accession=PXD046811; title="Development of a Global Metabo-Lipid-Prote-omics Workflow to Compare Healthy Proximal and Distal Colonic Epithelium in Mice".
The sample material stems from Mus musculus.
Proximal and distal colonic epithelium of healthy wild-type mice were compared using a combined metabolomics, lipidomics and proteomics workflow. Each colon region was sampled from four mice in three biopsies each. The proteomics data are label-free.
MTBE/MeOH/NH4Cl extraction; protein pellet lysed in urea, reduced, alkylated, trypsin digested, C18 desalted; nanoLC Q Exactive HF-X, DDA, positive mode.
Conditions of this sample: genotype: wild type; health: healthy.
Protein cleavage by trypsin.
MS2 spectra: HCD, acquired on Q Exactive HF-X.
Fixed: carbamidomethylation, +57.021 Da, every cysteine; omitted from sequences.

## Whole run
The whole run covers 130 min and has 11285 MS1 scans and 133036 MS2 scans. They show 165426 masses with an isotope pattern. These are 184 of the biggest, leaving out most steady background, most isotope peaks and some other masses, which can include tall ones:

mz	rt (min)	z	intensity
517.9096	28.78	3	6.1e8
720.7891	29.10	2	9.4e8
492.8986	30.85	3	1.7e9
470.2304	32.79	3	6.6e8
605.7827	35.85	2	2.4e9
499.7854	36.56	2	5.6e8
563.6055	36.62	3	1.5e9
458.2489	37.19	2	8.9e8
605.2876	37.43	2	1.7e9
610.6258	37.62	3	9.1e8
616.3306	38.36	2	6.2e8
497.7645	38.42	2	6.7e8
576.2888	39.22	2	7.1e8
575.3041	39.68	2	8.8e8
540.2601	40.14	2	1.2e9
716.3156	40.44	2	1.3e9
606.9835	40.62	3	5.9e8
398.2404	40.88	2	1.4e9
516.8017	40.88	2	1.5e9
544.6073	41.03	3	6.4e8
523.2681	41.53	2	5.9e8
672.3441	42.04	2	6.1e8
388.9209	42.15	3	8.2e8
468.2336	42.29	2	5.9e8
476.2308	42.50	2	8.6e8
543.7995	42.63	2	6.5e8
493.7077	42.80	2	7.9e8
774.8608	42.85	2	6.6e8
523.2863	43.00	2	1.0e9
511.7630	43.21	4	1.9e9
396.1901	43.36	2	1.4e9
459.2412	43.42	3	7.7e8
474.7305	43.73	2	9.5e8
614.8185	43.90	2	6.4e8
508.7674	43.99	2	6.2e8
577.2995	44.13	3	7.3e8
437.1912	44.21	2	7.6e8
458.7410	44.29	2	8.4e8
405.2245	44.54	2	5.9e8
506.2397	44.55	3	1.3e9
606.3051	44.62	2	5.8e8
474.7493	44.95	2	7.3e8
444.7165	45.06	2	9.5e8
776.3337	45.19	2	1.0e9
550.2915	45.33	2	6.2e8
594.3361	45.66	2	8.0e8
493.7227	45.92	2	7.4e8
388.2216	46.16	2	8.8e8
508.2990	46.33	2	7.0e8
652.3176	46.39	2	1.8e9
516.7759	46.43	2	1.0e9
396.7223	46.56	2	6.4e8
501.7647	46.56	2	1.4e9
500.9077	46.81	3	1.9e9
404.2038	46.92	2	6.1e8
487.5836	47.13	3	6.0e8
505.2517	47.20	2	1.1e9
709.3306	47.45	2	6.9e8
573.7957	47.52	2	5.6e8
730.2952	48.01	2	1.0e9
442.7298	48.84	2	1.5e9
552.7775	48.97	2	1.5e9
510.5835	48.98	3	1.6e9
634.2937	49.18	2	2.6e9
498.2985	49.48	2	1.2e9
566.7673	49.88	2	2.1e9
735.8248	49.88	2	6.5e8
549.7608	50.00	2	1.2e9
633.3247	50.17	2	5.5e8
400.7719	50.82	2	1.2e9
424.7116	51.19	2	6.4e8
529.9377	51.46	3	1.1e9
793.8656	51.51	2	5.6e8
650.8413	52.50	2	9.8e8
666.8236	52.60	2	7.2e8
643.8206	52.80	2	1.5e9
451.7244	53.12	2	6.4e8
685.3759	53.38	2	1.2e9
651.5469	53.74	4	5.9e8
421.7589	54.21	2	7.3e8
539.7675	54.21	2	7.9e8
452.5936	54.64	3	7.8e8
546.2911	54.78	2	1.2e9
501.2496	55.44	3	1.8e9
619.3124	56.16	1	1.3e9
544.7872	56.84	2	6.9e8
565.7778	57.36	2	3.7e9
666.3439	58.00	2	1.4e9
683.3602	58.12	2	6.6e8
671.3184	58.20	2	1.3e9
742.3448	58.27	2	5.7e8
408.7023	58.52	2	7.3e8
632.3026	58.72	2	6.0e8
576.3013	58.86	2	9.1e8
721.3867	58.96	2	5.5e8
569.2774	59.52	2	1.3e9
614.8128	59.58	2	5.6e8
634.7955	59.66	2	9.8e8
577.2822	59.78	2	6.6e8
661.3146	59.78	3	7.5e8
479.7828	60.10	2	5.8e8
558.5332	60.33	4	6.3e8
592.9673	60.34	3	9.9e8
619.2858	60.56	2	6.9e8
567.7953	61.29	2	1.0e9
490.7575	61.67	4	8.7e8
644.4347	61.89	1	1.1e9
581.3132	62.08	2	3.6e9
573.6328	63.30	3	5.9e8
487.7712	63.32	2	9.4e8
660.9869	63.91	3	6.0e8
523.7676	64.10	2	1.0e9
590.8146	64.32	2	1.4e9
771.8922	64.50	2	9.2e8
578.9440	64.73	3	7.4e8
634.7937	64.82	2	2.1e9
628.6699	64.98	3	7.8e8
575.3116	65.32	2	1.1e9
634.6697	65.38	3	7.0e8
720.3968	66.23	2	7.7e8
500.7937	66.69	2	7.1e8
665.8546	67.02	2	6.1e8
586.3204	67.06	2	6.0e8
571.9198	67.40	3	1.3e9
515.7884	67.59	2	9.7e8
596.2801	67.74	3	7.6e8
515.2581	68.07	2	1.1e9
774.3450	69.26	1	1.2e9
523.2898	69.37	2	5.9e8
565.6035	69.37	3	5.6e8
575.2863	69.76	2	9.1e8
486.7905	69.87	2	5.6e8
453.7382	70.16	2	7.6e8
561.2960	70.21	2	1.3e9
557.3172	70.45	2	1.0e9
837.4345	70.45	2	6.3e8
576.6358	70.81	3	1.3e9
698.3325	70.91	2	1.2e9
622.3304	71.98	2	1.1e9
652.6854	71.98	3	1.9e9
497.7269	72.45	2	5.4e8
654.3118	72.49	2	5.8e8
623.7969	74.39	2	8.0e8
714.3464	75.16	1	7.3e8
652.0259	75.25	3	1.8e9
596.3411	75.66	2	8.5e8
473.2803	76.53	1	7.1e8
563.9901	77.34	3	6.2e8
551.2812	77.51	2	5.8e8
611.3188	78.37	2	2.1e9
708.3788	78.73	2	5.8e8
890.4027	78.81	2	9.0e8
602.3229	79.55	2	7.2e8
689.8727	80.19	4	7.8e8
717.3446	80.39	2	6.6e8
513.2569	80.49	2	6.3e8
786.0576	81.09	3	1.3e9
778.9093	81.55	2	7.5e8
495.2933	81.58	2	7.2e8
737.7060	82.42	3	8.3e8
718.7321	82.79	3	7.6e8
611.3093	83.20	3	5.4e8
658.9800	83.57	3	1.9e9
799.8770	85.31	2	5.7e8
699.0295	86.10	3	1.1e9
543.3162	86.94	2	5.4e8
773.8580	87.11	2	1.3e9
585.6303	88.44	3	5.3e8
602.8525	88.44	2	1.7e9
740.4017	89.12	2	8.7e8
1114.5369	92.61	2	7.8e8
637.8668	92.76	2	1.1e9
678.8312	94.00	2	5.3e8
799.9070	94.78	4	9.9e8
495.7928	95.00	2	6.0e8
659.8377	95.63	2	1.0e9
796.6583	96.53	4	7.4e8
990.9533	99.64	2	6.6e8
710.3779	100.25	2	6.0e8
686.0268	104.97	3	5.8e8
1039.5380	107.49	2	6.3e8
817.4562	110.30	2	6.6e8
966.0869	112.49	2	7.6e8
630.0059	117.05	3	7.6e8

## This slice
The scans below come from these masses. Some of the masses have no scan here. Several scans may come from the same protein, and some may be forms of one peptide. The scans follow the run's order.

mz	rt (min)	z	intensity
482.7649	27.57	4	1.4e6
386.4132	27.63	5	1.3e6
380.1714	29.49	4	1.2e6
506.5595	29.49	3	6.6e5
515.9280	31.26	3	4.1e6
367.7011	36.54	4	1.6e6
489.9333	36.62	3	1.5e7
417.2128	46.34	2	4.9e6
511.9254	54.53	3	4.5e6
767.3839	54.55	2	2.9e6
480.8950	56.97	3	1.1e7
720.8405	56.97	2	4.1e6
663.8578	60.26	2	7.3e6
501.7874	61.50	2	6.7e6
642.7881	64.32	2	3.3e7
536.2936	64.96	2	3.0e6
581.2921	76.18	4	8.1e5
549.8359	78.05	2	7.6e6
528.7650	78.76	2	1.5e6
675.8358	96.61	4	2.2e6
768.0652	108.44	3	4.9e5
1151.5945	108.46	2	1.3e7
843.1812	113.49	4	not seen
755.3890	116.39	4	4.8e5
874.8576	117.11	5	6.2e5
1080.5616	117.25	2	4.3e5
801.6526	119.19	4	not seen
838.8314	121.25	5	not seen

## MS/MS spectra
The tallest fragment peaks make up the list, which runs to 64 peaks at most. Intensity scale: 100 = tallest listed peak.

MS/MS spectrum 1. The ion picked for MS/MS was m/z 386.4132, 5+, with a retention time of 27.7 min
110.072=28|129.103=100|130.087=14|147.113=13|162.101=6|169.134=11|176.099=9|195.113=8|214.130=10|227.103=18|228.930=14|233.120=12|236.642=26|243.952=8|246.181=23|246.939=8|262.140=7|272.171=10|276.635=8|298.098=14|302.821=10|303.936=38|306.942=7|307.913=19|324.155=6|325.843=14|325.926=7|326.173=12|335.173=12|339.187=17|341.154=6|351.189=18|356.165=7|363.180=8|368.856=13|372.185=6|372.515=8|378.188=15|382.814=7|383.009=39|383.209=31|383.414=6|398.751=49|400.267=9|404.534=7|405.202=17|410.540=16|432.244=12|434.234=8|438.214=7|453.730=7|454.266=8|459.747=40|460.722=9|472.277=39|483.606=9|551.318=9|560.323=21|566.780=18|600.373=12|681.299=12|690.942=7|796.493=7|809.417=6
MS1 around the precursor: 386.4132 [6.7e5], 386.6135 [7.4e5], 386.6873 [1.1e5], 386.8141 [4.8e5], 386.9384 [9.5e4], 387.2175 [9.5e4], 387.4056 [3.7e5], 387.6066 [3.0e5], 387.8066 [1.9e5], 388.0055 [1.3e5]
Rank 1: GRHNSEKPPEPVKPEVK (confidence 99%)
Matched peaks: [(110.072, "imm H"), (129.103, "y(1)-H2O"), (130.087, "y(1)-NH3"), (147.113, "y(1)"), (176.099, "b(3)²⁺"), (195.113, "int(PP)"), (214.130, "b(2)"), (227.103, "int(PE)"), (233.120, "b(4)²⁺"), (236.642, "y(4)²⁺"), (246.181, "y(2)"), (276.635, "b(5)²⁺"), (302.821, "b(8)³⁺"), (324.155, "int(PPE)"), (326.173, "int(EPV)"), (335.173, "b(9)³⁺"), (341.154, "b(6)²⁺"), (351.189, "b(3)"), (378.188, "b(10)³⁺"), (382.814, "parent-H2O⁵⁺"), (383.009, "parent-NH3⁵⁺"), (383.209, "parent-NH3⁵⁺ iso1"), (383.414, "parent-NH3⁵⁺ iso2"), (398.751, "y(7)²⁺"), (405.202, "b(7)²⁺"), (410.540, "b(11)³⁺"), (453.730, "b(8)²⁺"), (454.266, "y(4)-H2O"), (472.277, "y(4)"), (551.318, "y(10)-H2O²⁺"), (560.323, "y(10)²⁺"), (566.780, "b(10)²⁺"), (600.373, "y(5)"), (681.299, "b(6)"), (796.493, "y(7)")]

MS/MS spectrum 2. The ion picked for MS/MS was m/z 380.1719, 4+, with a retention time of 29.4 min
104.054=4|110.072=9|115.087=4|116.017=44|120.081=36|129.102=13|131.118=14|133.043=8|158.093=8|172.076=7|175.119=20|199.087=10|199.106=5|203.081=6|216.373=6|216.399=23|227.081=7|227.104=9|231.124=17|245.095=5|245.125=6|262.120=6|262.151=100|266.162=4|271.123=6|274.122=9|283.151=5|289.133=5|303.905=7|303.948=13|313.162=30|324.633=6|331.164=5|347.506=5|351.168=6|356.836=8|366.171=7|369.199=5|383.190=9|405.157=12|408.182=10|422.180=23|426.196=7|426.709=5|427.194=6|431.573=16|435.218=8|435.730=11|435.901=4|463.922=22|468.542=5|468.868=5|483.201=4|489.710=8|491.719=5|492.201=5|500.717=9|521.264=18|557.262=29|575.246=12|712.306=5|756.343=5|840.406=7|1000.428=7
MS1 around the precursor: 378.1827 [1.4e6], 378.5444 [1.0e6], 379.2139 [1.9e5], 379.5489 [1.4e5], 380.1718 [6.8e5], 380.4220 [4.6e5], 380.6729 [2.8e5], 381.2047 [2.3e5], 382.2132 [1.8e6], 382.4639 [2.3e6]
Rank 1: M(ox)WALFEDPYSSR (confidence 85%)
Matched peaks: [(104.054, "imm M"), (120.081, "imm F"), (158.093, "y(1)-NH3"), (175.119, "y(1)"), (245.125, "y(2)-NH3"), (262.151, "y(2)"), (405.157, "b(3)"), (427.194, "y(7)²⁺"), (491.719, "y(8)-H2O²⁺"), (492.201, "y(8)-NH3²⁺"), (500.717, "y(8)²⁺"), (557.262, "y(9)²⁺"), (1000.428, "y(8)")]

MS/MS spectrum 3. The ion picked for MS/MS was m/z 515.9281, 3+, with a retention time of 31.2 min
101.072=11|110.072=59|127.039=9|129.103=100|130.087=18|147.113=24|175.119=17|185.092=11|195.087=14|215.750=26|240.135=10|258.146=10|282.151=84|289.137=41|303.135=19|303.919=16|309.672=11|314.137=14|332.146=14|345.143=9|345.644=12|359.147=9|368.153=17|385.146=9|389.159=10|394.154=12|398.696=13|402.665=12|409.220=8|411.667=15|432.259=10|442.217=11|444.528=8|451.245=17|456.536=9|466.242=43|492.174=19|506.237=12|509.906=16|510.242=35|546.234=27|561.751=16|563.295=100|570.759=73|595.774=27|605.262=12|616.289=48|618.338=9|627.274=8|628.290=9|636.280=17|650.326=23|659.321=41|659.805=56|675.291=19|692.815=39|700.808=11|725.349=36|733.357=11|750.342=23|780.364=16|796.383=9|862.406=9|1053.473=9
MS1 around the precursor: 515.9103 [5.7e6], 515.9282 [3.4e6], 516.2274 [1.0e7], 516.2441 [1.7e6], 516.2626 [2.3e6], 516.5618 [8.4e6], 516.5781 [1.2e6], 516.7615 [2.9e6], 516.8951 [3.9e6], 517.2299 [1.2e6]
Rank 1: KVSPGSQEDWKER (confidence 99%)
Matched peaks: [(101.072, "imm Q"), (175.119, "y(1)"), (309.672, "y(4)²⁺"), (398.696, "b(8)-NH3²⁺"), (432.259, "y(3)"), (616.289, "y(10)²⁺"), (618.338, "y(4)"), (659.805, "y(11)²⁺"), (733.357, "y(5)"), (796.383, "b(8)-NH3"), (862.406, "y(6)")]

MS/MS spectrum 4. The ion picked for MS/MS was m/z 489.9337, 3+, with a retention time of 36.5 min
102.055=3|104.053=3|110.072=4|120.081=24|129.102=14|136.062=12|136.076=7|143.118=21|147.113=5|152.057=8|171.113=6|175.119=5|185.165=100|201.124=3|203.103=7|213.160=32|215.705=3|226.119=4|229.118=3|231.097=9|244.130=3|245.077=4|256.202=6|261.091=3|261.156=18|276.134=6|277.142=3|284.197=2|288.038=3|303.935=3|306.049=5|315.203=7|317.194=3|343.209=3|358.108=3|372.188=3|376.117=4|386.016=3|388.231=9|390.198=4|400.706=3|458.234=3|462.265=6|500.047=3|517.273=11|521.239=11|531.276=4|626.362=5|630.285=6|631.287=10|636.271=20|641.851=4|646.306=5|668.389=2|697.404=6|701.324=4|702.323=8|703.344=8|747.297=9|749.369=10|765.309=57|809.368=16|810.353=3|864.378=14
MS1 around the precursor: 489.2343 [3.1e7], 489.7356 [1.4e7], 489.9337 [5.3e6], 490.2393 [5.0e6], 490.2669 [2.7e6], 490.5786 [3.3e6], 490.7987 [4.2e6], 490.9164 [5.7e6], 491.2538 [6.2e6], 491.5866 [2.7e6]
Rank 1: ANKRPTPWEAAAR (confidence 90%)
Matched peaks: [(102.055, "imm E"), (175.119, "y(1)"), (317.194, "y(3)"), (388.231, "y(4)"), (400.706, "y(7)²⁺"), (517.273, "y(5)"), (641.851, "y(11)²⁺"), (668.389, "b(6)"), (703.344, "y(6)")]

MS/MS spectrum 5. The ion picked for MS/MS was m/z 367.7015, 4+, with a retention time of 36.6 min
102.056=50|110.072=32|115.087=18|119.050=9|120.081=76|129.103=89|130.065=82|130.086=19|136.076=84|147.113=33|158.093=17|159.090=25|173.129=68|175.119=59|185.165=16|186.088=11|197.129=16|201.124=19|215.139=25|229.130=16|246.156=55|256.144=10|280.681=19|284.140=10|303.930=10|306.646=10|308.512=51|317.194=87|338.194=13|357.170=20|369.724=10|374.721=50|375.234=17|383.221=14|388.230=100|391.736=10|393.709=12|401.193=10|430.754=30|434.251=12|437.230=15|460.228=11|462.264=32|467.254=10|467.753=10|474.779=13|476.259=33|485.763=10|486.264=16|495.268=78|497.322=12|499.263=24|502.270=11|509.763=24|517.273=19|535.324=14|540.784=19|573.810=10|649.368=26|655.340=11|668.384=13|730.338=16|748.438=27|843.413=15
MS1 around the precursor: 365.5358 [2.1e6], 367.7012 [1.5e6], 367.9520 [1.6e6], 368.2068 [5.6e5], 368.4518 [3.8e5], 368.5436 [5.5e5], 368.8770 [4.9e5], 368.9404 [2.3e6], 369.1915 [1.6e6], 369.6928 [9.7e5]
Same neutral mass as scan 4, at another charge and at about the same time. Recurring here: that scan's b(6), y(1), y(3), y(4) and y(5).
Rank 1: ANKRPTPWEAAAR (confidence 99%)
Matched peaks: [(102.056, "imm E"), (158.093, "a(2)"), (159.090, "imm W"), (175.119, "y(1)"), (186.088, "b(2)"), (229.130, "y(2)-NH3"), (246.156, "y(2)"), (317.194, "y(3)"), (383.221, "b(7)²⁺"), (388.230, "y(4)"), (467.254, "b(8)-H2O²⁺"), (467.753, "b(8)-NH3²⁺"), (476.259, "b(8)²⁺"), (499.263, "y(5)-H2O"), (517.273, "y(5)"), (540.784, "b(9)²⁺"), (668.384, "b(6)")]

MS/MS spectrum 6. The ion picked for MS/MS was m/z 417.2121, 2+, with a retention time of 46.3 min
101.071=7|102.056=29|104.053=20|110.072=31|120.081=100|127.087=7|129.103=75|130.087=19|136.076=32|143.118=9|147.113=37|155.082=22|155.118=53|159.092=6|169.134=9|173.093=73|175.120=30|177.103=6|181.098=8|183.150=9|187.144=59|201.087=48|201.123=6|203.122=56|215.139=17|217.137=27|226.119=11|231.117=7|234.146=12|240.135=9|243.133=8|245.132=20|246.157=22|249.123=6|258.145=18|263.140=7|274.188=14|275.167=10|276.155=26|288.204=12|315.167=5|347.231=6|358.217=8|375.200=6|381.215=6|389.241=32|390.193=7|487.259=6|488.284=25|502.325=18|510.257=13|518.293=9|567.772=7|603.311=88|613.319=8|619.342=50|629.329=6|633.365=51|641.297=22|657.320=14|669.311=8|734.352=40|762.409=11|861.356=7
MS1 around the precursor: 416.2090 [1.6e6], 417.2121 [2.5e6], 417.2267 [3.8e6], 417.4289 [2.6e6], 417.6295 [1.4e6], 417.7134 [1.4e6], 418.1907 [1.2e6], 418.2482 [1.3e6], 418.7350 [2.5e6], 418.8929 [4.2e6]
Rank 1: VMDLEAR (confidence 99%)
Matched peaks: [(102.056, "imm E"), (104.053, "imm M"), (175.120, "y(1)"), (203.122, "a(2)"), (231.117, "b(2)"), (246.157, "y(2)"), (375.200, "y(3)"), (488.284, "y(4)"), (603.311, "y(5)"), (641.297, "b(6)-H2O"), (734.352, "y(6)")]

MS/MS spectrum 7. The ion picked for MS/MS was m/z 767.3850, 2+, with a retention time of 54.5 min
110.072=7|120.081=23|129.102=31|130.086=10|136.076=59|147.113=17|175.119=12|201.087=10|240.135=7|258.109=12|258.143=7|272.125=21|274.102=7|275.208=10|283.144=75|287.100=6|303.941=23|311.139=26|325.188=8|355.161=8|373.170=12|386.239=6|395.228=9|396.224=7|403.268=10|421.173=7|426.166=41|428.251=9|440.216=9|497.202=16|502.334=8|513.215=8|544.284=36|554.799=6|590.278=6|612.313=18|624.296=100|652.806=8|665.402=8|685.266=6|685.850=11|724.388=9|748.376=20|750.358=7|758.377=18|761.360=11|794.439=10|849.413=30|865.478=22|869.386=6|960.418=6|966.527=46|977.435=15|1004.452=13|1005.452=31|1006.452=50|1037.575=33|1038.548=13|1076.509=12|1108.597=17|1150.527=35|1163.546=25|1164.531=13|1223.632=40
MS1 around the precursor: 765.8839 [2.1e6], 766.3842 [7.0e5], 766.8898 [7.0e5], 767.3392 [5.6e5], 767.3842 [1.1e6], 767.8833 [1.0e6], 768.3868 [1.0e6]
Rank 1: YFDAATAEYVQKK (confidence 99%)
Matched peaks: [(120.081, "imm F"), (129.102, "y(1)-H2O"), (130.086, "y(1)-NH3"), (136.076, "imm Y"), (147.113, "y(1)"), (201.087, "int(AE)"), (258.109, "int(DAA)"), (275.208, "y(2)"), (283.144, "a(2)"), (311.139, "b(2)"), (373.170, "int(ATAE)"), (386.239, "y(3)-NH3"), (403.268, "y(3)"), (426.166, "b(3)"), (497.202, "b(4)"), (502.334, "y(4)"), (554.799, "y(10)²⁺"), (612.313, "y(11)²⁺"), (665.402, "y(5)"), (685.850, "y(12)²⁺"), (758.377, "parent-H2O²⁺"), (794.439, "y(6)"), (865.478, "y(7)"), (966.527, "y(8)"), (1037.575, "y(9)"), (1108.597, "y(10)"), (1223.632, "y(11)")]

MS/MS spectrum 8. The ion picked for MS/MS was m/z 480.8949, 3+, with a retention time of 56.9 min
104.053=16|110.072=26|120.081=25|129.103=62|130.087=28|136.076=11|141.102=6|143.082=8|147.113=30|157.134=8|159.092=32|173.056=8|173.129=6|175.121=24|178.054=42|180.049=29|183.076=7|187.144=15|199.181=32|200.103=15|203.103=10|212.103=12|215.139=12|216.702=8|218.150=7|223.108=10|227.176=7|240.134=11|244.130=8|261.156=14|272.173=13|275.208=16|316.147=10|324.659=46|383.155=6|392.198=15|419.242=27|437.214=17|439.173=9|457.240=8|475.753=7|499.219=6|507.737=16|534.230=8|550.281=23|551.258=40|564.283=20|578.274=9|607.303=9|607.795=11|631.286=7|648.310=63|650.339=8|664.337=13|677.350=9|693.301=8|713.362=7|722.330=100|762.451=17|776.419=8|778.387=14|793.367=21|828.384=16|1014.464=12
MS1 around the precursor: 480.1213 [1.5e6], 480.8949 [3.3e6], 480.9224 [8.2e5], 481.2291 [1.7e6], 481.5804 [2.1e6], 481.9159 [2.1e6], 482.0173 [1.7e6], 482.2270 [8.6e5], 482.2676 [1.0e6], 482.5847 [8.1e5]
Rank 1: RYVMGDAPNFDR (confidence 99%)
Matched peaks: [(104.053, "imm M"), (120.081, "imm F"), (136.076, "imm Y"), (175.121, "y(1)"), (316.147, "y(5)-NH3²⁺"), (324.659, "y(5)²⁺"), (419.242, "b(3)"), (437.214, "y(3)"), (534.230, "y(4)-NH3"), (550.281, "b(4)"), (551.258, "y(4)"), (607.303, "b(5)"), (631.286, "y(5)-NH3"), (648.310, "y(5)"), (722.330, "b(6)"), (793.367, "b(7)")]

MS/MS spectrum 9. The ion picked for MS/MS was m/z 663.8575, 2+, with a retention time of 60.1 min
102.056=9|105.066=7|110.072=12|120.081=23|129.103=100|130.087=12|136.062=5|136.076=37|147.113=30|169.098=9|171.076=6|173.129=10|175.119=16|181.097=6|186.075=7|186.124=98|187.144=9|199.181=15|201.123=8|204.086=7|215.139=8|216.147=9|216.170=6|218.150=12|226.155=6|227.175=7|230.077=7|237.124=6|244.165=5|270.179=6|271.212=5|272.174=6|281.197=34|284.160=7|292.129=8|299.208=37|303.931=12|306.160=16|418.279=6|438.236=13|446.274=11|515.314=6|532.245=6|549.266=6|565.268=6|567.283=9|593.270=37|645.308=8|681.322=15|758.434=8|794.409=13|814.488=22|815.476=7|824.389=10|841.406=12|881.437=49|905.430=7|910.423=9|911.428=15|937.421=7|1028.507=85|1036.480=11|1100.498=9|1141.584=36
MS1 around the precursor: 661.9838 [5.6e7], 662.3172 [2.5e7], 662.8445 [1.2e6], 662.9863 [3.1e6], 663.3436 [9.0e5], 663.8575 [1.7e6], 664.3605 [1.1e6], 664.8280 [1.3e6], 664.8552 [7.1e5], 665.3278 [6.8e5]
Rank 1: GKIFSLNEGYAK (confidence 99%)
Matched peaks: [(102.056, "imm E"), (120.081, "imm F"), (129.103, "y(1)-H2O"), (130.087, "y(1)-NH3"), (136.076, "imm Y"), (147.113, "y(1)"), (169.098, "b(2)-NH3"), (186.124, "b(2)"), (201.123, "y(2)-NH3"), (218.150, "y(2)"), (271.212, "a(3)"), (281.197, "b(3)-H2O"), (292.129, "int(GYA)"), (299.208, "b(3)"), (418.279, "a(4)"), (438.236, "y(4)"), (446.274, "b(4)"), (549.266, "y(5)-H2O"), (567.283, "y(5)"), (681.322, "y(6)"), (794.409, "y(7)"), (881.437, "y(8)"), (1028.507, "y(9)"), (1141.584, "y(10)")]

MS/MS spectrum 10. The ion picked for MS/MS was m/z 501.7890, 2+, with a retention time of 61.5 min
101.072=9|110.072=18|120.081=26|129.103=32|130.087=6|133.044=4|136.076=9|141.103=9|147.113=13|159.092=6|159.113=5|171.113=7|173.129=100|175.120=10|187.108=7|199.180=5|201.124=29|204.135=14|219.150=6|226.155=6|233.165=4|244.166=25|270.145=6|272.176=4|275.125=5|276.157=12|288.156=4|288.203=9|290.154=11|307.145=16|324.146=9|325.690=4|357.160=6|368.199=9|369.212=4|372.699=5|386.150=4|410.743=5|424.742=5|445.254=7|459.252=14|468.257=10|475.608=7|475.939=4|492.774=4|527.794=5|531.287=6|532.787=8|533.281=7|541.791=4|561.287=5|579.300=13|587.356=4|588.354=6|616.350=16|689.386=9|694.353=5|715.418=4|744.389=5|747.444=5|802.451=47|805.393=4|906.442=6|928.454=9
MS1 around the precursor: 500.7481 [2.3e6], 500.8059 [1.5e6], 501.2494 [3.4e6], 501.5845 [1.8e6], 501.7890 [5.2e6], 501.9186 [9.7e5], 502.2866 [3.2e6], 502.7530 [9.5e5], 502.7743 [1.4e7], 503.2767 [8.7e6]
Rank 1: TVSVLPVCK (confidence 99%)
Matched peaks: [(129.103, "y(1)-H2O"), (130.087, "y(1)-NH3"), (133.044, "imm C(cam)"), (147.113, "y(1)"), (173.129, "a(2)"), (201.124, "b(2)"), (270.145, "b(3)-H2O"), (288.156, "b(3)"), (307.145, "y(2)"), (357.160, "int(PVC)"), (369.212, "b(4)-H2O"), (616.350, "y(5)"), (715.418, "y(6)"), (802.451, "y(7)")]

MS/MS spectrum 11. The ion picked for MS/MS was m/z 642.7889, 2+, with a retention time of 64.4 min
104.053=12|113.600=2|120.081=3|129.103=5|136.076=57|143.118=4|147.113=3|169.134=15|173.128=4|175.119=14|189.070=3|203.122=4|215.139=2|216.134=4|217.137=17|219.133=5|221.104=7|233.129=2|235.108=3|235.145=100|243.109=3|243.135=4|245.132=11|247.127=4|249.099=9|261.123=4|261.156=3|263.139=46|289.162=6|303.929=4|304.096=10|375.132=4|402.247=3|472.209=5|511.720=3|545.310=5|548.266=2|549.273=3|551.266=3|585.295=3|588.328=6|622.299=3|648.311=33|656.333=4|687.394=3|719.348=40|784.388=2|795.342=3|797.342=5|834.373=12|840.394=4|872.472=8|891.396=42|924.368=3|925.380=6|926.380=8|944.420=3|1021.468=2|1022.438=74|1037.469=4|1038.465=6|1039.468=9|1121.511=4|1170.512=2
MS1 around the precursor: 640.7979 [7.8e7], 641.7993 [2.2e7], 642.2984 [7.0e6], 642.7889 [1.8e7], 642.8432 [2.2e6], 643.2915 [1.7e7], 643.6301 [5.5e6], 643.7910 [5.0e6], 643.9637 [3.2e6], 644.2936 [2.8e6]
Against scan 8, this peptide measures about 156.10 Da lighter. Shared peaks include that scan's y(1) and y(5). Shifted by that mass: that scan's b(3) to 263.139 (b(2) here).
Rank 1: YVMGDAPNFDR (confidence 99%)
Matched peaks: [(104.053, "imm M"), (120.081, "imm F"), (136.076, "imm Y"), (175.119, "y(1)"), (189.070, "int(MG)"), (235.145, "a(2)"), (263.139, "b(2)"), (304.096, "int(MGD)"), (375.132, "int(MGDA)"), (511.720, "y(9)²⁺"), (648.311, "y(5)"), (719.348, "y(6)"), (834.373, "y(7)"), (891.396, "y(8)"), (1022.438, "y(9)"), (1121.511, "y(10)")]
Looks chimeric with: GINQGQVWIGGR (2+), giving y(3) 289.162, y(4) 402.247, y(5) 588.328, y(6) 687.394, y(8) 872.472

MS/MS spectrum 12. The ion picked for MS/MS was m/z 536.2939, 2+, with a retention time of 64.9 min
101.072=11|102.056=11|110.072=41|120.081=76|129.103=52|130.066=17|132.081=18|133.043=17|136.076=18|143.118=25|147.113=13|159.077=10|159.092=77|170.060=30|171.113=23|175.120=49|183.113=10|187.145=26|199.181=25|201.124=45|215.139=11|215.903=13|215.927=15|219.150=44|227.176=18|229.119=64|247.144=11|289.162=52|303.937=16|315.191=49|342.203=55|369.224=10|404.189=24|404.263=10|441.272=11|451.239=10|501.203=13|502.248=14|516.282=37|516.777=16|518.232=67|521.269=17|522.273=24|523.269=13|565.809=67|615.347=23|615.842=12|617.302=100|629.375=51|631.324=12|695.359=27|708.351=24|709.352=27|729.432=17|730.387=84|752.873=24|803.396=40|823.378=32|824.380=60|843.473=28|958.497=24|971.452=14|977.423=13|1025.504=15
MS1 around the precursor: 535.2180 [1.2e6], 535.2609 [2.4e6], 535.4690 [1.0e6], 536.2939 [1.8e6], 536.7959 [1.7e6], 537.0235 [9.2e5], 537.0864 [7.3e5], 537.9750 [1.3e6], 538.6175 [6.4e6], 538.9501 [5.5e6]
Rank 1: IDILVNN(deam)GGR (confidence 99%)
Matched peaks: [(175.120, "y(1)"), (201.124, "a(2)"), (229.119, "b(2)"), (289.162, "y(3)"), (342.203, "b(3)"), (404.189, "y(4)"), (441.272, "int(DILV)"), (501.203, "y(5)-NH3"), (518.232, "y(5)"), (617.302, "y(6)"), (730.387, "y(7)"), (843.473, "y(8)"), (958.497, "y(9)")]

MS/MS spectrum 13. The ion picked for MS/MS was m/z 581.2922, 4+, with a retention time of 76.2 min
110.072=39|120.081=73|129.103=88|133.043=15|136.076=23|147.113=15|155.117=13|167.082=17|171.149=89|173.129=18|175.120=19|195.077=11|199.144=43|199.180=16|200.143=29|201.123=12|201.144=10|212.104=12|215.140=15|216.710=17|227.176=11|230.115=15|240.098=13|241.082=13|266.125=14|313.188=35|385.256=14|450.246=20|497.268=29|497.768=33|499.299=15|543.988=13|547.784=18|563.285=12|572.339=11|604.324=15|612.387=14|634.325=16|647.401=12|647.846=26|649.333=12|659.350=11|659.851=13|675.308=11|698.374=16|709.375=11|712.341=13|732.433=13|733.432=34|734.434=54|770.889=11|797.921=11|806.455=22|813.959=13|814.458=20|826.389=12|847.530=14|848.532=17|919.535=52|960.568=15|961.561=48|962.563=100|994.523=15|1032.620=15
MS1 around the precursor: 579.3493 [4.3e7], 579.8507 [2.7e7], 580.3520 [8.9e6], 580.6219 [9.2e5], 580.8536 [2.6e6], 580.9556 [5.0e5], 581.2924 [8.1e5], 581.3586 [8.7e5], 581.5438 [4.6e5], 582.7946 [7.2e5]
Rank 1: HQAIFDNTTSLTDEHLNPIR (confidence 99%)
Matched peaks: [(110.072, "imm H"), (120.081, "imm F"), (175.120, "y(1)"), (266.125, "b(2)"), (313.188, "int(QAI)"), (385.256, "y(3)"), (450.246, "b(4)"), (497.268, "y(8)²⁺"), (497.768, "y(8)²⁺ iso1"), (499.299, "y(4)"), (547.784, "y(9)²⁺"), (604.324, "y(10)²⁺"), (612.387, "y(5)"), (647.846, "y(11)²⁺"), (698.374, "y(12)²⁺"), (712.341, "b(6)"), (826.389, "b(7)")]

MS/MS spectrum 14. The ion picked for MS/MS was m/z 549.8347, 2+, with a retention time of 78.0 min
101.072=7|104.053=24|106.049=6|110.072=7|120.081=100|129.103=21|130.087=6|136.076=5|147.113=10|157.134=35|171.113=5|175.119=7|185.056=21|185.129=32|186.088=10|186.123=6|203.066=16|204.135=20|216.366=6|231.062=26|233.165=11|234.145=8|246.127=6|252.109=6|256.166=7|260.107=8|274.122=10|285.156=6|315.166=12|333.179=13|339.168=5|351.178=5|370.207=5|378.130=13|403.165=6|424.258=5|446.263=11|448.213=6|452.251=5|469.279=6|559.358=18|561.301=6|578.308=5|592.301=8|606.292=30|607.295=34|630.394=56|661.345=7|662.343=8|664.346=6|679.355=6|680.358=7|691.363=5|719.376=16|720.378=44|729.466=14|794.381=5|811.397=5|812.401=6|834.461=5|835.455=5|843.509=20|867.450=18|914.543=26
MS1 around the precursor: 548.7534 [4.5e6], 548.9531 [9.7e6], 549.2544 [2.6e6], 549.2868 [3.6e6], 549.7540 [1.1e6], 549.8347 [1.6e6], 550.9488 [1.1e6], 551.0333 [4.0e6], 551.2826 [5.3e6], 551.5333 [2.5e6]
Rank 1: ALANVATVLAR (confidence 99%)
Matched peaks: [(157.134, "a(2)"), (175.119, "y(1)"), (185.129, "b(2)"), (256.166, "b(3)"), (285.156, "int(ANV)"), (370.207, "b(4)"), (452.251, "b(5)-NH3"), (469.279, "b(5)"), (559.358, "y(5)"), (630.394, "y(6)"), (729.466, "y(7)"), (843.509, "y(8)"), (914.543, "y(9)")]
Looks chimeric with: DDFLCLEGK (2+), giving y(1) 147.113, y(2) 204.135, b(2) 231.062, y(3) 333.179, b(3) 378.130, y(4) 446.263, y(5) 606.292, y(6) 719.376

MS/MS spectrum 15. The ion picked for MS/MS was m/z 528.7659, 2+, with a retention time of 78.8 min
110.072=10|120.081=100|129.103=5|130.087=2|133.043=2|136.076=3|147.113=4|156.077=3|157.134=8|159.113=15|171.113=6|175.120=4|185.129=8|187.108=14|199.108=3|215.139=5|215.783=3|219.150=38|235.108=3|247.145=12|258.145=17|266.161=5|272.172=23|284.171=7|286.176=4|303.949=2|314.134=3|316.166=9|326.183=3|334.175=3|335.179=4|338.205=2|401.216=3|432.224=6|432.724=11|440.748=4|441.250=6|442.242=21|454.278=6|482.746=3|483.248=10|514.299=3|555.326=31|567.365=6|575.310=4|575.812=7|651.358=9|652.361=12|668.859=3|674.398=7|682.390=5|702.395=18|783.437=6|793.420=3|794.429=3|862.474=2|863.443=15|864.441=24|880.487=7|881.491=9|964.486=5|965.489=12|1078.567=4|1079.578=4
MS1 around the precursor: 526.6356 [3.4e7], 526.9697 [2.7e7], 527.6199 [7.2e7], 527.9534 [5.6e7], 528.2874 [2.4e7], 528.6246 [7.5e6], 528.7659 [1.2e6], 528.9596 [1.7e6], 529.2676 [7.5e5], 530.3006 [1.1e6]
Rank 1: TSCLLFMGK (confidence 90%)
Matched peaks: [(120.081, "imm F"), (129.103, "y(1)-H2O"), (130.087, "y(1)-NH3"), (133.043, "imm C(cam)"), (147.113, "y(1)"), (187.108, "y(2)-NH3"), (335.179, "y(3)")]
Looks chimeric with: VFSVAITPDHLEPR (3+), giving y(1) 175.120, b(2) 247.145, y(2) 272.172, b(3) 334.175, y(3) 401.216, y(4) 514.299, y(5) 651.358, y(7) 863.443, y(8) 964.486

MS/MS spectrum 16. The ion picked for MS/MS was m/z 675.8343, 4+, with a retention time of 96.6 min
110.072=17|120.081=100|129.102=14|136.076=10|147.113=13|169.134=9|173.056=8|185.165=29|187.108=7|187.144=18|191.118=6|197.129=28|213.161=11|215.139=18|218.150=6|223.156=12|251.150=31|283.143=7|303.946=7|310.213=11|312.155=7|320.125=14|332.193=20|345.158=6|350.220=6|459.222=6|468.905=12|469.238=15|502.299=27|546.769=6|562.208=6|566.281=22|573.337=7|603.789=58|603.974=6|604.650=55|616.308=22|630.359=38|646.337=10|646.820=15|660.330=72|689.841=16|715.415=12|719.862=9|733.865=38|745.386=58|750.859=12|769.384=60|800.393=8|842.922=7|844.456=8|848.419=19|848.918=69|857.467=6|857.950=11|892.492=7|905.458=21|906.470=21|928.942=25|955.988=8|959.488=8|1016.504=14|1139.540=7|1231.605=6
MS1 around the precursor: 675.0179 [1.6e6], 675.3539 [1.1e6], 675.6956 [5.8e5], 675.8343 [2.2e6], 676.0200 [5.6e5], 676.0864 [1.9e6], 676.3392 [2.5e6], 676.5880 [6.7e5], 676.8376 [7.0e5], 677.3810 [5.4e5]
Rank 1: HLVGGERDPMNLFAFGDVDGAGINAK (confidence 99%)
Matched peaks: [(110.072, "imm H"), (120.081, "imm F"), (129.102, "y(1)-H2O"), (147.113, "y(1)"), (173.056, "int(GD)"), (185.165, "int(LV-CO)"), (213.161, "int(LV)"), (218.150, "y(2)"), (223.156, "a(2)"), (251.150, "b(2)"), (320.125, "int(FGD)"), (332.193, "y(3)"), (350.220, "b(3)"), (502.299, "y(5)"), (546.769, "b(10)²⁺"), (573.337, "y(6)"), (603.789, "b(11)²⁺"), (630.359, "y(7)"), (660.330, "b(12)²⁺"), (733.865, "b(13)²⁺"), (745.386, "y(8)"), (769.384, "b(14)²⁺"), (842.922, "b(15)²⁺"), (844.456, "y(9)"), (928.942, "b(17)²⁺"), (959.488, "y(10)"), (1016.504, "y(11)")]

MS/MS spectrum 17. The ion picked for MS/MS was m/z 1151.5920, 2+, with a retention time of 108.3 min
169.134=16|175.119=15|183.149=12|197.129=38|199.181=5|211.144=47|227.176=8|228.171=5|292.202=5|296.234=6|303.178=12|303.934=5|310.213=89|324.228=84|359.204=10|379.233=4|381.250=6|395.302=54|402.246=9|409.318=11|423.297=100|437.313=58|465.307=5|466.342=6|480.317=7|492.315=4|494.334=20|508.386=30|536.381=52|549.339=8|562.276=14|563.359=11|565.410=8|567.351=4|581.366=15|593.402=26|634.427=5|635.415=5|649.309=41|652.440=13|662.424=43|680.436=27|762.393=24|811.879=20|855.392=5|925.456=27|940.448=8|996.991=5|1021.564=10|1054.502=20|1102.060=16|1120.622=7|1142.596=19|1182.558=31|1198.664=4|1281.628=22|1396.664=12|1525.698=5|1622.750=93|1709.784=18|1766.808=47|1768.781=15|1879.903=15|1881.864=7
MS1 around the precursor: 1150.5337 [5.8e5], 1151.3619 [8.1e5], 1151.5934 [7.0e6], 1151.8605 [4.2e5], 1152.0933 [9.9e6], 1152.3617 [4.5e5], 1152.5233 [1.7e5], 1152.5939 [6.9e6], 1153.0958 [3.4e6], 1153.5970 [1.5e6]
Rank 1: VPLILGSPEDVQEYLSCVQR (confidence 99%)
Matched peaks: [(169.134, "a(2)"), (175.119, "y(1)"), (183.149, "int(PL-CO)"), (197.129, "b(2)"), (199.181, "int(LI-CO)"), (211.144, "int(PL)"), (227.176, "int(LI)"), (292.202, "b(3)-H2O"), (303.178, "y(2)"), (310.213, "b(3)"), (324.228, "int(PLI)"), (395.302, "a(4)"), (402.246, "y(3)"), (423.297, "b(4)"), (437.313, "int(PLIL)"), (494.334, "int(PLILG)"), (508.386, "a(5)"), (536.381, "b(5)"), (562.276, "y(4)"), (565.410, "a(6)"), (581.366, "int(PLILGS)"), (593.402, "b(6)"), (649.309, "y(5)"), (652.440, "a(7)"), (662.424, "b(7)-H2O"), (680.436, "b(7)"), (762.393, "y(6)"), (811.879, "y(13)²⁺"), (855.392, "y(14)²⁺"), (925.456, "y(7)"), (940.448, "y(16)²⁺"), (996.991, "y(17)²⁺"), (1021.564, "b(10)"), (1054.502, "y(8)"), (1102.060, "y(19)²⁺"), (1120.622, "b(11)"), (1142.596, "parent-H2O²⁺"), (1182.558, "y(9)"), (1281.628, "y(10)"), (1396.664, "y(11)"), (1525.698, "y(12)"), (1622.750, "y(13)"), (1709.784, "y(14)"), (1766.808, "y(15)"), (1879.903, "y(16)")]

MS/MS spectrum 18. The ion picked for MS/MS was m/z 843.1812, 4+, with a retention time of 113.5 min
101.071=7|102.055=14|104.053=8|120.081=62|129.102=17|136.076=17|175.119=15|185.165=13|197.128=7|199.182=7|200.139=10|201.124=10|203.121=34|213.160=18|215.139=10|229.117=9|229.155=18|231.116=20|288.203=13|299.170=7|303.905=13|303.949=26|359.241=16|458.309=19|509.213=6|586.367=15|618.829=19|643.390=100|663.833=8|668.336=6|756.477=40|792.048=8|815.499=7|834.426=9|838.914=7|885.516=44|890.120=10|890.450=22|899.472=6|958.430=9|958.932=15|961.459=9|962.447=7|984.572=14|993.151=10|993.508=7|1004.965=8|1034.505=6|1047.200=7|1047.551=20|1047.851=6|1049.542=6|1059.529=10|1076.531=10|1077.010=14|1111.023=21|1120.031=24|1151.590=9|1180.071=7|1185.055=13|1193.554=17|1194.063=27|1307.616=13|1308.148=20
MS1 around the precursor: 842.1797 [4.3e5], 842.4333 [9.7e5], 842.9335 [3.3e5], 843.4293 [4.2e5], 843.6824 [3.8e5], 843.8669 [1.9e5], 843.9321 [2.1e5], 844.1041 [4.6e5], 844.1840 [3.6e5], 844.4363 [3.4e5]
Rank 1: MVYDMENGKFPVRLENIDSFVELGQVALR (confidence 99%)
Matched peaks: [(101.071, "imm Q"), (102.055, "imm E"), (104.053, "imm M"), (120.081, "imm F"), (136.076, "imm Y"), (175.119, "y(1)"), (197.128, "int(PV)"), (201.124, "int(ID-CO)"), (203.121, "a(2)"), (229.117, "int(ID)"), (231.116, "b(2)"), (288.203, "y(2)"), (299.170, "int(LGQ)"), (359.241, "y(3)"), (458.309, "y(4)"), (586.367, "y(5)"), (643.390, "y(6)"), (756.477, "y(7)"), (885.516, "y(8)"), (1047.200, "y(27)³⁺"), (1111.023, "b(19)-H2O²⁺"), (1120.031, "b(19)²⁺"), (1185.055, "b(20)-NH3²⁺"), (1193.554, "b(20)²⁺"), (1194.063, "b(20)²⁺ iso1"), (1307.616, "b(22)²⁺")]

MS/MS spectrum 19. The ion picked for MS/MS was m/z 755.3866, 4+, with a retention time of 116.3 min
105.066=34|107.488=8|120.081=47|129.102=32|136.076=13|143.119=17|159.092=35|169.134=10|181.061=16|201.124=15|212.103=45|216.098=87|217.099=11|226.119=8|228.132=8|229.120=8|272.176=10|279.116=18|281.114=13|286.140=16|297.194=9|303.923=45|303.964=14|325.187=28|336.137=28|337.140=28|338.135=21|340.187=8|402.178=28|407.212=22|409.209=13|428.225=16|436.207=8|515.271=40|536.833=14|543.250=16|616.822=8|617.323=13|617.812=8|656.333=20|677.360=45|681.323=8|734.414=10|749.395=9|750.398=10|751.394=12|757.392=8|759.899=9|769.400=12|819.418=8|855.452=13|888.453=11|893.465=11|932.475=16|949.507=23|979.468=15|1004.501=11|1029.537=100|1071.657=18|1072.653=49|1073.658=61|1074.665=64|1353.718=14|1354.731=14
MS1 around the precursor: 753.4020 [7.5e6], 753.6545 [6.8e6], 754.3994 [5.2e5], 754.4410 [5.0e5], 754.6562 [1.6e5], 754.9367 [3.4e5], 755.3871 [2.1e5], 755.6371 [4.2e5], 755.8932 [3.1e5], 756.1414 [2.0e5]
Rank 1: SQWLSEKFNLGLDFPNLPYLIDGSHK (confidence 90%)
Matched peaks: [(120.081, "imm F"), (129.102, "y(1)-H2O"), (136.076, "imm Y"), (159.092, "imm W"), (216.098, "b(2)"), (217.099, "b(2) iso1"), (286.140, "int(GLD)"), (325.187, "int(PNL)"), (402.178, "b(3)"), (428.225, "y(4)"), (515.271, "b(4)"), (543.250, "y(5)"), (617.323, "b(10)²⁺"), (656.333, "y(6)"), (677.360, "y(12)²⁺"), (893.465, "y(16)²⁺"), (932.475, "y(8)"), (1029.537, "y(9)"), (1353.718, "y(12)"), (1354.731, "y(12) iso1")]

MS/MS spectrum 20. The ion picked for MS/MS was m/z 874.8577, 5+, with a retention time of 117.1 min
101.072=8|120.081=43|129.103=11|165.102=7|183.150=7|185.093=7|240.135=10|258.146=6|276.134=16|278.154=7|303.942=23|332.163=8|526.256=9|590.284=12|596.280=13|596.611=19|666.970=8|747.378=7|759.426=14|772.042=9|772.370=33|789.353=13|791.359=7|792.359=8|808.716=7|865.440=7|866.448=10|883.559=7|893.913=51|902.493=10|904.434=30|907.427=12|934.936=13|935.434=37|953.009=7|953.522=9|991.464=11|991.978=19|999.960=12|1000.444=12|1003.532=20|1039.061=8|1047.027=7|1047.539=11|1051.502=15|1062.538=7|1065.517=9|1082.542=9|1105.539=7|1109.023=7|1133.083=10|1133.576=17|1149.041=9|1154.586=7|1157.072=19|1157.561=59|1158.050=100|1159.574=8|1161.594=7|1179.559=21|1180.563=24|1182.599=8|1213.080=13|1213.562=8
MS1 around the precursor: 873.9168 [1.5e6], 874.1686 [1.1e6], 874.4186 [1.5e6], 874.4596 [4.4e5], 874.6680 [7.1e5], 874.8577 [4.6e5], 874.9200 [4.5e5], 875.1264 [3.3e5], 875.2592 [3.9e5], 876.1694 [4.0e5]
Rank 1: LRLLYECNPVAYIIEQAGGMATTGTQPVLDVKPESIHQR with an M+2 precursor (confidence 85%)
Matched peaks: [(101.072, "imm Q"), (759.426, "y(13)²⁺"), (866.448, "y(7)"), (902.493, "y(16)²⁺"), (953.009, "y(17)²⁺"), (1003.532, "y(18)²⁺"), (1039.061, "y(19)²⁺"), (1062.538, "b(8)"), (1133.083, "y(21)²⁺"), (1133.576, "y(21)²⁺ iso1"), (1159.574, "b(9)"), (1161.594, "y(22)²⁺")]

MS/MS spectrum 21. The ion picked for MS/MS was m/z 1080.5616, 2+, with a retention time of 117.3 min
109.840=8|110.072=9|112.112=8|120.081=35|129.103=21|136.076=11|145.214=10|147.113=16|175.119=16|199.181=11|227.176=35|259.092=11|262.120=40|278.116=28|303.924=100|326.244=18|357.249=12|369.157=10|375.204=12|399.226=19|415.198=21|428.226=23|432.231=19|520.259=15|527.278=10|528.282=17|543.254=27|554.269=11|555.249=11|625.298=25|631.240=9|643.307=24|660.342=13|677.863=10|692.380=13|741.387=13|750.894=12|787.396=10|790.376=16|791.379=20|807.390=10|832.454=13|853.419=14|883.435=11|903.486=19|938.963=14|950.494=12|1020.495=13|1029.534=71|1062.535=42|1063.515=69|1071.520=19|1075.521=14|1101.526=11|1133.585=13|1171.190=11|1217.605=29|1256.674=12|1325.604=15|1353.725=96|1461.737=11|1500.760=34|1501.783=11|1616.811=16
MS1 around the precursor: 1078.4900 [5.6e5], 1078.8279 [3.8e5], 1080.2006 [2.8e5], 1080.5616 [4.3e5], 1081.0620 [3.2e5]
Against scan 19, this peptide measures about 858.41 Da lighter. Shared peaks include scan 19's y(4), y(5), y(9) and y(12).
Rank 1: FNLGLDFPNLPYLIDGSHK (confidence 99%)
Matched peaks: [(110.072, "imm H"), (120.081, "imm F"), (129.103, "y(1)-H2O"), (136.076, "imm Y"), (147.113, "y(1)"), (262.120, "b(2)"), (375.204, "b(3)"), (399.226, "int(LGLD)"), (415.198, "b(4)-NH3"), (428.226, "y(4)"), (432.231, "b(4)"), (528.282, "b(5)-NH3"), (543.254, "y(5)"), (643.307, "b(6)-NH3"), (660.342, "b(6)"), (750.894, "y(13)²⁺"), (790.376, "b(7)-NH3"), (807.390, "b(7)"), (1029.534, "y(9)"), (1256.674, "y(11)"), (1353.725, "y(12)"), (1500.760, "y(13)")]

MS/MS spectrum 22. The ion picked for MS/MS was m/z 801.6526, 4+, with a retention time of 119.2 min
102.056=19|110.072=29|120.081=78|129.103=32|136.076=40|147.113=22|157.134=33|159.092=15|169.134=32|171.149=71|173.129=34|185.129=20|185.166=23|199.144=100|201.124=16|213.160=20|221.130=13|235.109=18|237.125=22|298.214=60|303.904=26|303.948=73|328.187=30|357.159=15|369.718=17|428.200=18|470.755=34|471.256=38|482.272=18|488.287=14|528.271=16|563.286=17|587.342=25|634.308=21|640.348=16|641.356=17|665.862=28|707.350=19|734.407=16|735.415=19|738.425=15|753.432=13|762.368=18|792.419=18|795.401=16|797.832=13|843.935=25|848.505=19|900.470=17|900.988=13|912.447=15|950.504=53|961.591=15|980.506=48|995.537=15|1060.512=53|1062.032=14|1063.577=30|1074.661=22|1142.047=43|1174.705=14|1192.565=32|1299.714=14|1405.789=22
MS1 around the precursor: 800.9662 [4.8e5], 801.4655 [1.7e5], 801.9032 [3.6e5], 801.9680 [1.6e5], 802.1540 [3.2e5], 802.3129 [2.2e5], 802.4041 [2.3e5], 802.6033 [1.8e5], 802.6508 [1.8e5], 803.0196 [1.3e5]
Rank 1: VVVLDFFTYCCINCIHVLPDLHALER (confidence 99%)
Matched peaks: [(102.056, "imm E"), (110.072, "imm H"), (120.081, "imm F"), (136.076, "imm Y"), (157.134, "int(AL-CO)"), (171.149, "a(2)"), (185.129, "int(AL)"), (185.166, "int(VL-CO)"), (199.144, "b(2)"), (213.160, "int(VL)"), (298.214, "b(3)"), (328.187, "int(VLD)"), (369.718, "y(6)²⁺"), (471.256, "y(4)-NH3"), (488.287, "y(4)"), (641.356, "y(11)-H2O²⁺"), (707.350, "y(17)³⁺"), (738.425, "y(6)"), (843.935, "y(14)²⁺"), (900.470, "y(15)²⁺"), (950.504, "y(8)"), (980.506, "y(16)²⁺"), (1060.512, "y(17)²⁺"), (1063.577, "y(9)"), (1142.047, "y(18)²⁺"), (1192.565, "y(19)²⁺"), (1299.714, "y(11)")]

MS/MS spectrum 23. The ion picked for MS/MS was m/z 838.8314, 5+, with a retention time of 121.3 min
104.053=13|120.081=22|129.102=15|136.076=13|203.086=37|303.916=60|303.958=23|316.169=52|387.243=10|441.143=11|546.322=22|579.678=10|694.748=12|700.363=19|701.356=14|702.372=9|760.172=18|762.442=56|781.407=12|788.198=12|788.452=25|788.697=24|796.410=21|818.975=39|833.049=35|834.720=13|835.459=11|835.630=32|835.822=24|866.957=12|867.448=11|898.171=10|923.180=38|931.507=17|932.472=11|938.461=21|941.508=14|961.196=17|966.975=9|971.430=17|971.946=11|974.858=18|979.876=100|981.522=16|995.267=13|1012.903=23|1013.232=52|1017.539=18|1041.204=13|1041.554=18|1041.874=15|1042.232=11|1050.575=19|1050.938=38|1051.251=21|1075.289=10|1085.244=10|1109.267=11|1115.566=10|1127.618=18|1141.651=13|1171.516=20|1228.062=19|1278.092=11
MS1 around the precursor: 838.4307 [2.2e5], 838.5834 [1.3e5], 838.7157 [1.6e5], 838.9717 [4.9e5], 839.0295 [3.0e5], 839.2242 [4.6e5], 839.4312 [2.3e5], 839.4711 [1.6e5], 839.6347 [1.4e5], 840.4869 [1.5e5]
Rank 1: NVAHNSLMAMAEETGEHLYWGLVLGSQDKVVLRPTAPR (confidence 60%)
Matched peaks: [(104.053, "imm M"), (136.076, "imm Y"), (316.169, "int(LMA)"), (546.322, "y(15)³⁺"), (762.442, "y(14)²⁺"), (818.975, "y(15)²⁺"), (835.822, "y(22)³⁺"), (931.507, "y(25)³⁺"), (938.461, "b(9)"), (1017.539, "y(27)³⁺"), (1041.204, "y(28)³⁺"), (1171.516, "b(21)²⁺"), (1228.062, "b(22)²⁺")]

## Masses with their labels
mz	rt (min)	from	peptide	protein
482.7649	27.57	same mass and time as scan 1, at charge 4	GRHNSEKPPEPVKPEVK	Chordc1
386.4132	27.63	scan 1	GRHNSEKPPEPVKPEVK	Chordc1
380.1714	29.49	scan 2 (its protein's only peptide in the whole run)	M(ox)WALFEDPYSSR	Kcnc2 (or a close relative) (rests on one peptide)
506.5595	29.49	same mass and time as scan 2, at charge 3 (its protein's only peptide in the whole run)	M(ox)WALFEDPYSSR	Kcnc2 (or a close relative) (rests on one peptide)
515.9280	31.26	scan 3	KVSPGSQEDWKER	Synpo2
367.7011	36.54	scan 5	ANKRPTPWEAAAR	Synpo2
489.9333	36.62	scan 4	ANKRPTPWEAAAR	Synpo2
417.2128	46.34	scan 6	VMDLEAR	Nhlrc2
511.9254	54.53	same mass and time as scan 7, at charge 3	YFDAATAEYVQKK	Fbp2
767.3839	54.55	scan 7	YFDAATAEYVQKK	Fbp2
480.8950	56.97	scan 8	RYVMGDAPNFDR	Gstm3
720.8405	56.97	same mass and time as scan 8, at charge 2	RYVMGDAPNFDR	Gstm3
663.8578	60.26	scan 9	GKIFSLNEGYAK	Fbp2
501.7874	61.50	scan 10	TVSVLPVCK	Nhlrc2
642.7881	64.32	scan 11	YVMGDAPNFDR	Gstm3
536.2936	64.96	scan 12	IDILVNN(deam)GGR	Dhrs7
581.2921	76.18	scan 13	HQAIFDNTTSLTDEHLNPIR	Ripk1
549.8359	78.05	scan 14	ALANVATVLAR	Ncstn
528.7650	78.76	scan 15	TSCLLFMGK	Serpind1
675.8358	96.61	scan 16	HLVGGERDPMNLFAFGDVDGAGINAK	Nhlrc2
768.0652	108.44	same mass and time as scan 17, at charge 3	VPLILGSPEDVQEYLSCVQR	Fbp2
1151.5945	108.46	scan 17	VPLILGSPEDVQEYLSCVQR	Fbp2
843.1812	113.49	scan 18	MVYDMENGKFPVRLENIDSFVELGQVALR	Ncstn
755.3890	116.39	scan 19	SQWLSEKFNLGLDFPNLPYLIDGSHK	Gstm3
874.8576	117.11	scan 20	LRLLYECNPVAYIIEQAGGMATTGTQPVLDVKPESIHQR with an M+2 precursor	Fbp2
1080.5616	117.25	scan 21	FNLGLDFPNLPYLIDGSHK	Gstm3
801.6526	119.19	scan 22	VVVLDFFTYCCINCIHVLPDLHALER	Nhlrc2
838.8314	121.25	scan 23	NVAHNSLMAMAEETGEHLYWGLVLGSQDKVVLRPTAPR (uncertain)	C4b, if the peptide is right

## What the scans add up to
- Scans 3, 4 and 5: 2 peptides of Synaptopodin-2 (Synpo2, E9Q1U2). These scans cover residues 1119-1131 and 1161-1173 of its 1257 residues.
- Scans 6, 10, 16 and 22: 4 peptides of NHL repeat-containing protein 2 (Nhlrc2, Q8BZW8). These scans cover residues 80-105, 448-473 and 557-572 of its 725 residues.
- Scans 7, 9, 17 and 20: 4 peptides of Fructose-1,6-bisphosphatase isozyme 2 (Fbp2, P70695). These scans cover residues 207-231 and 276-334 of its 339 residues.
- Scans 8, 11, 19 and 21: 4 peptides of Glutathione S-transferase Mu 3 (Gstm3, P19639). These scans cover residues 32-69 of its 218 residues.
- Scans 14 and 18: 2 peptides of Nicastrin (Ncstn, P57716). These scans cover residues 342-370 and 485-495 of its 708 residues.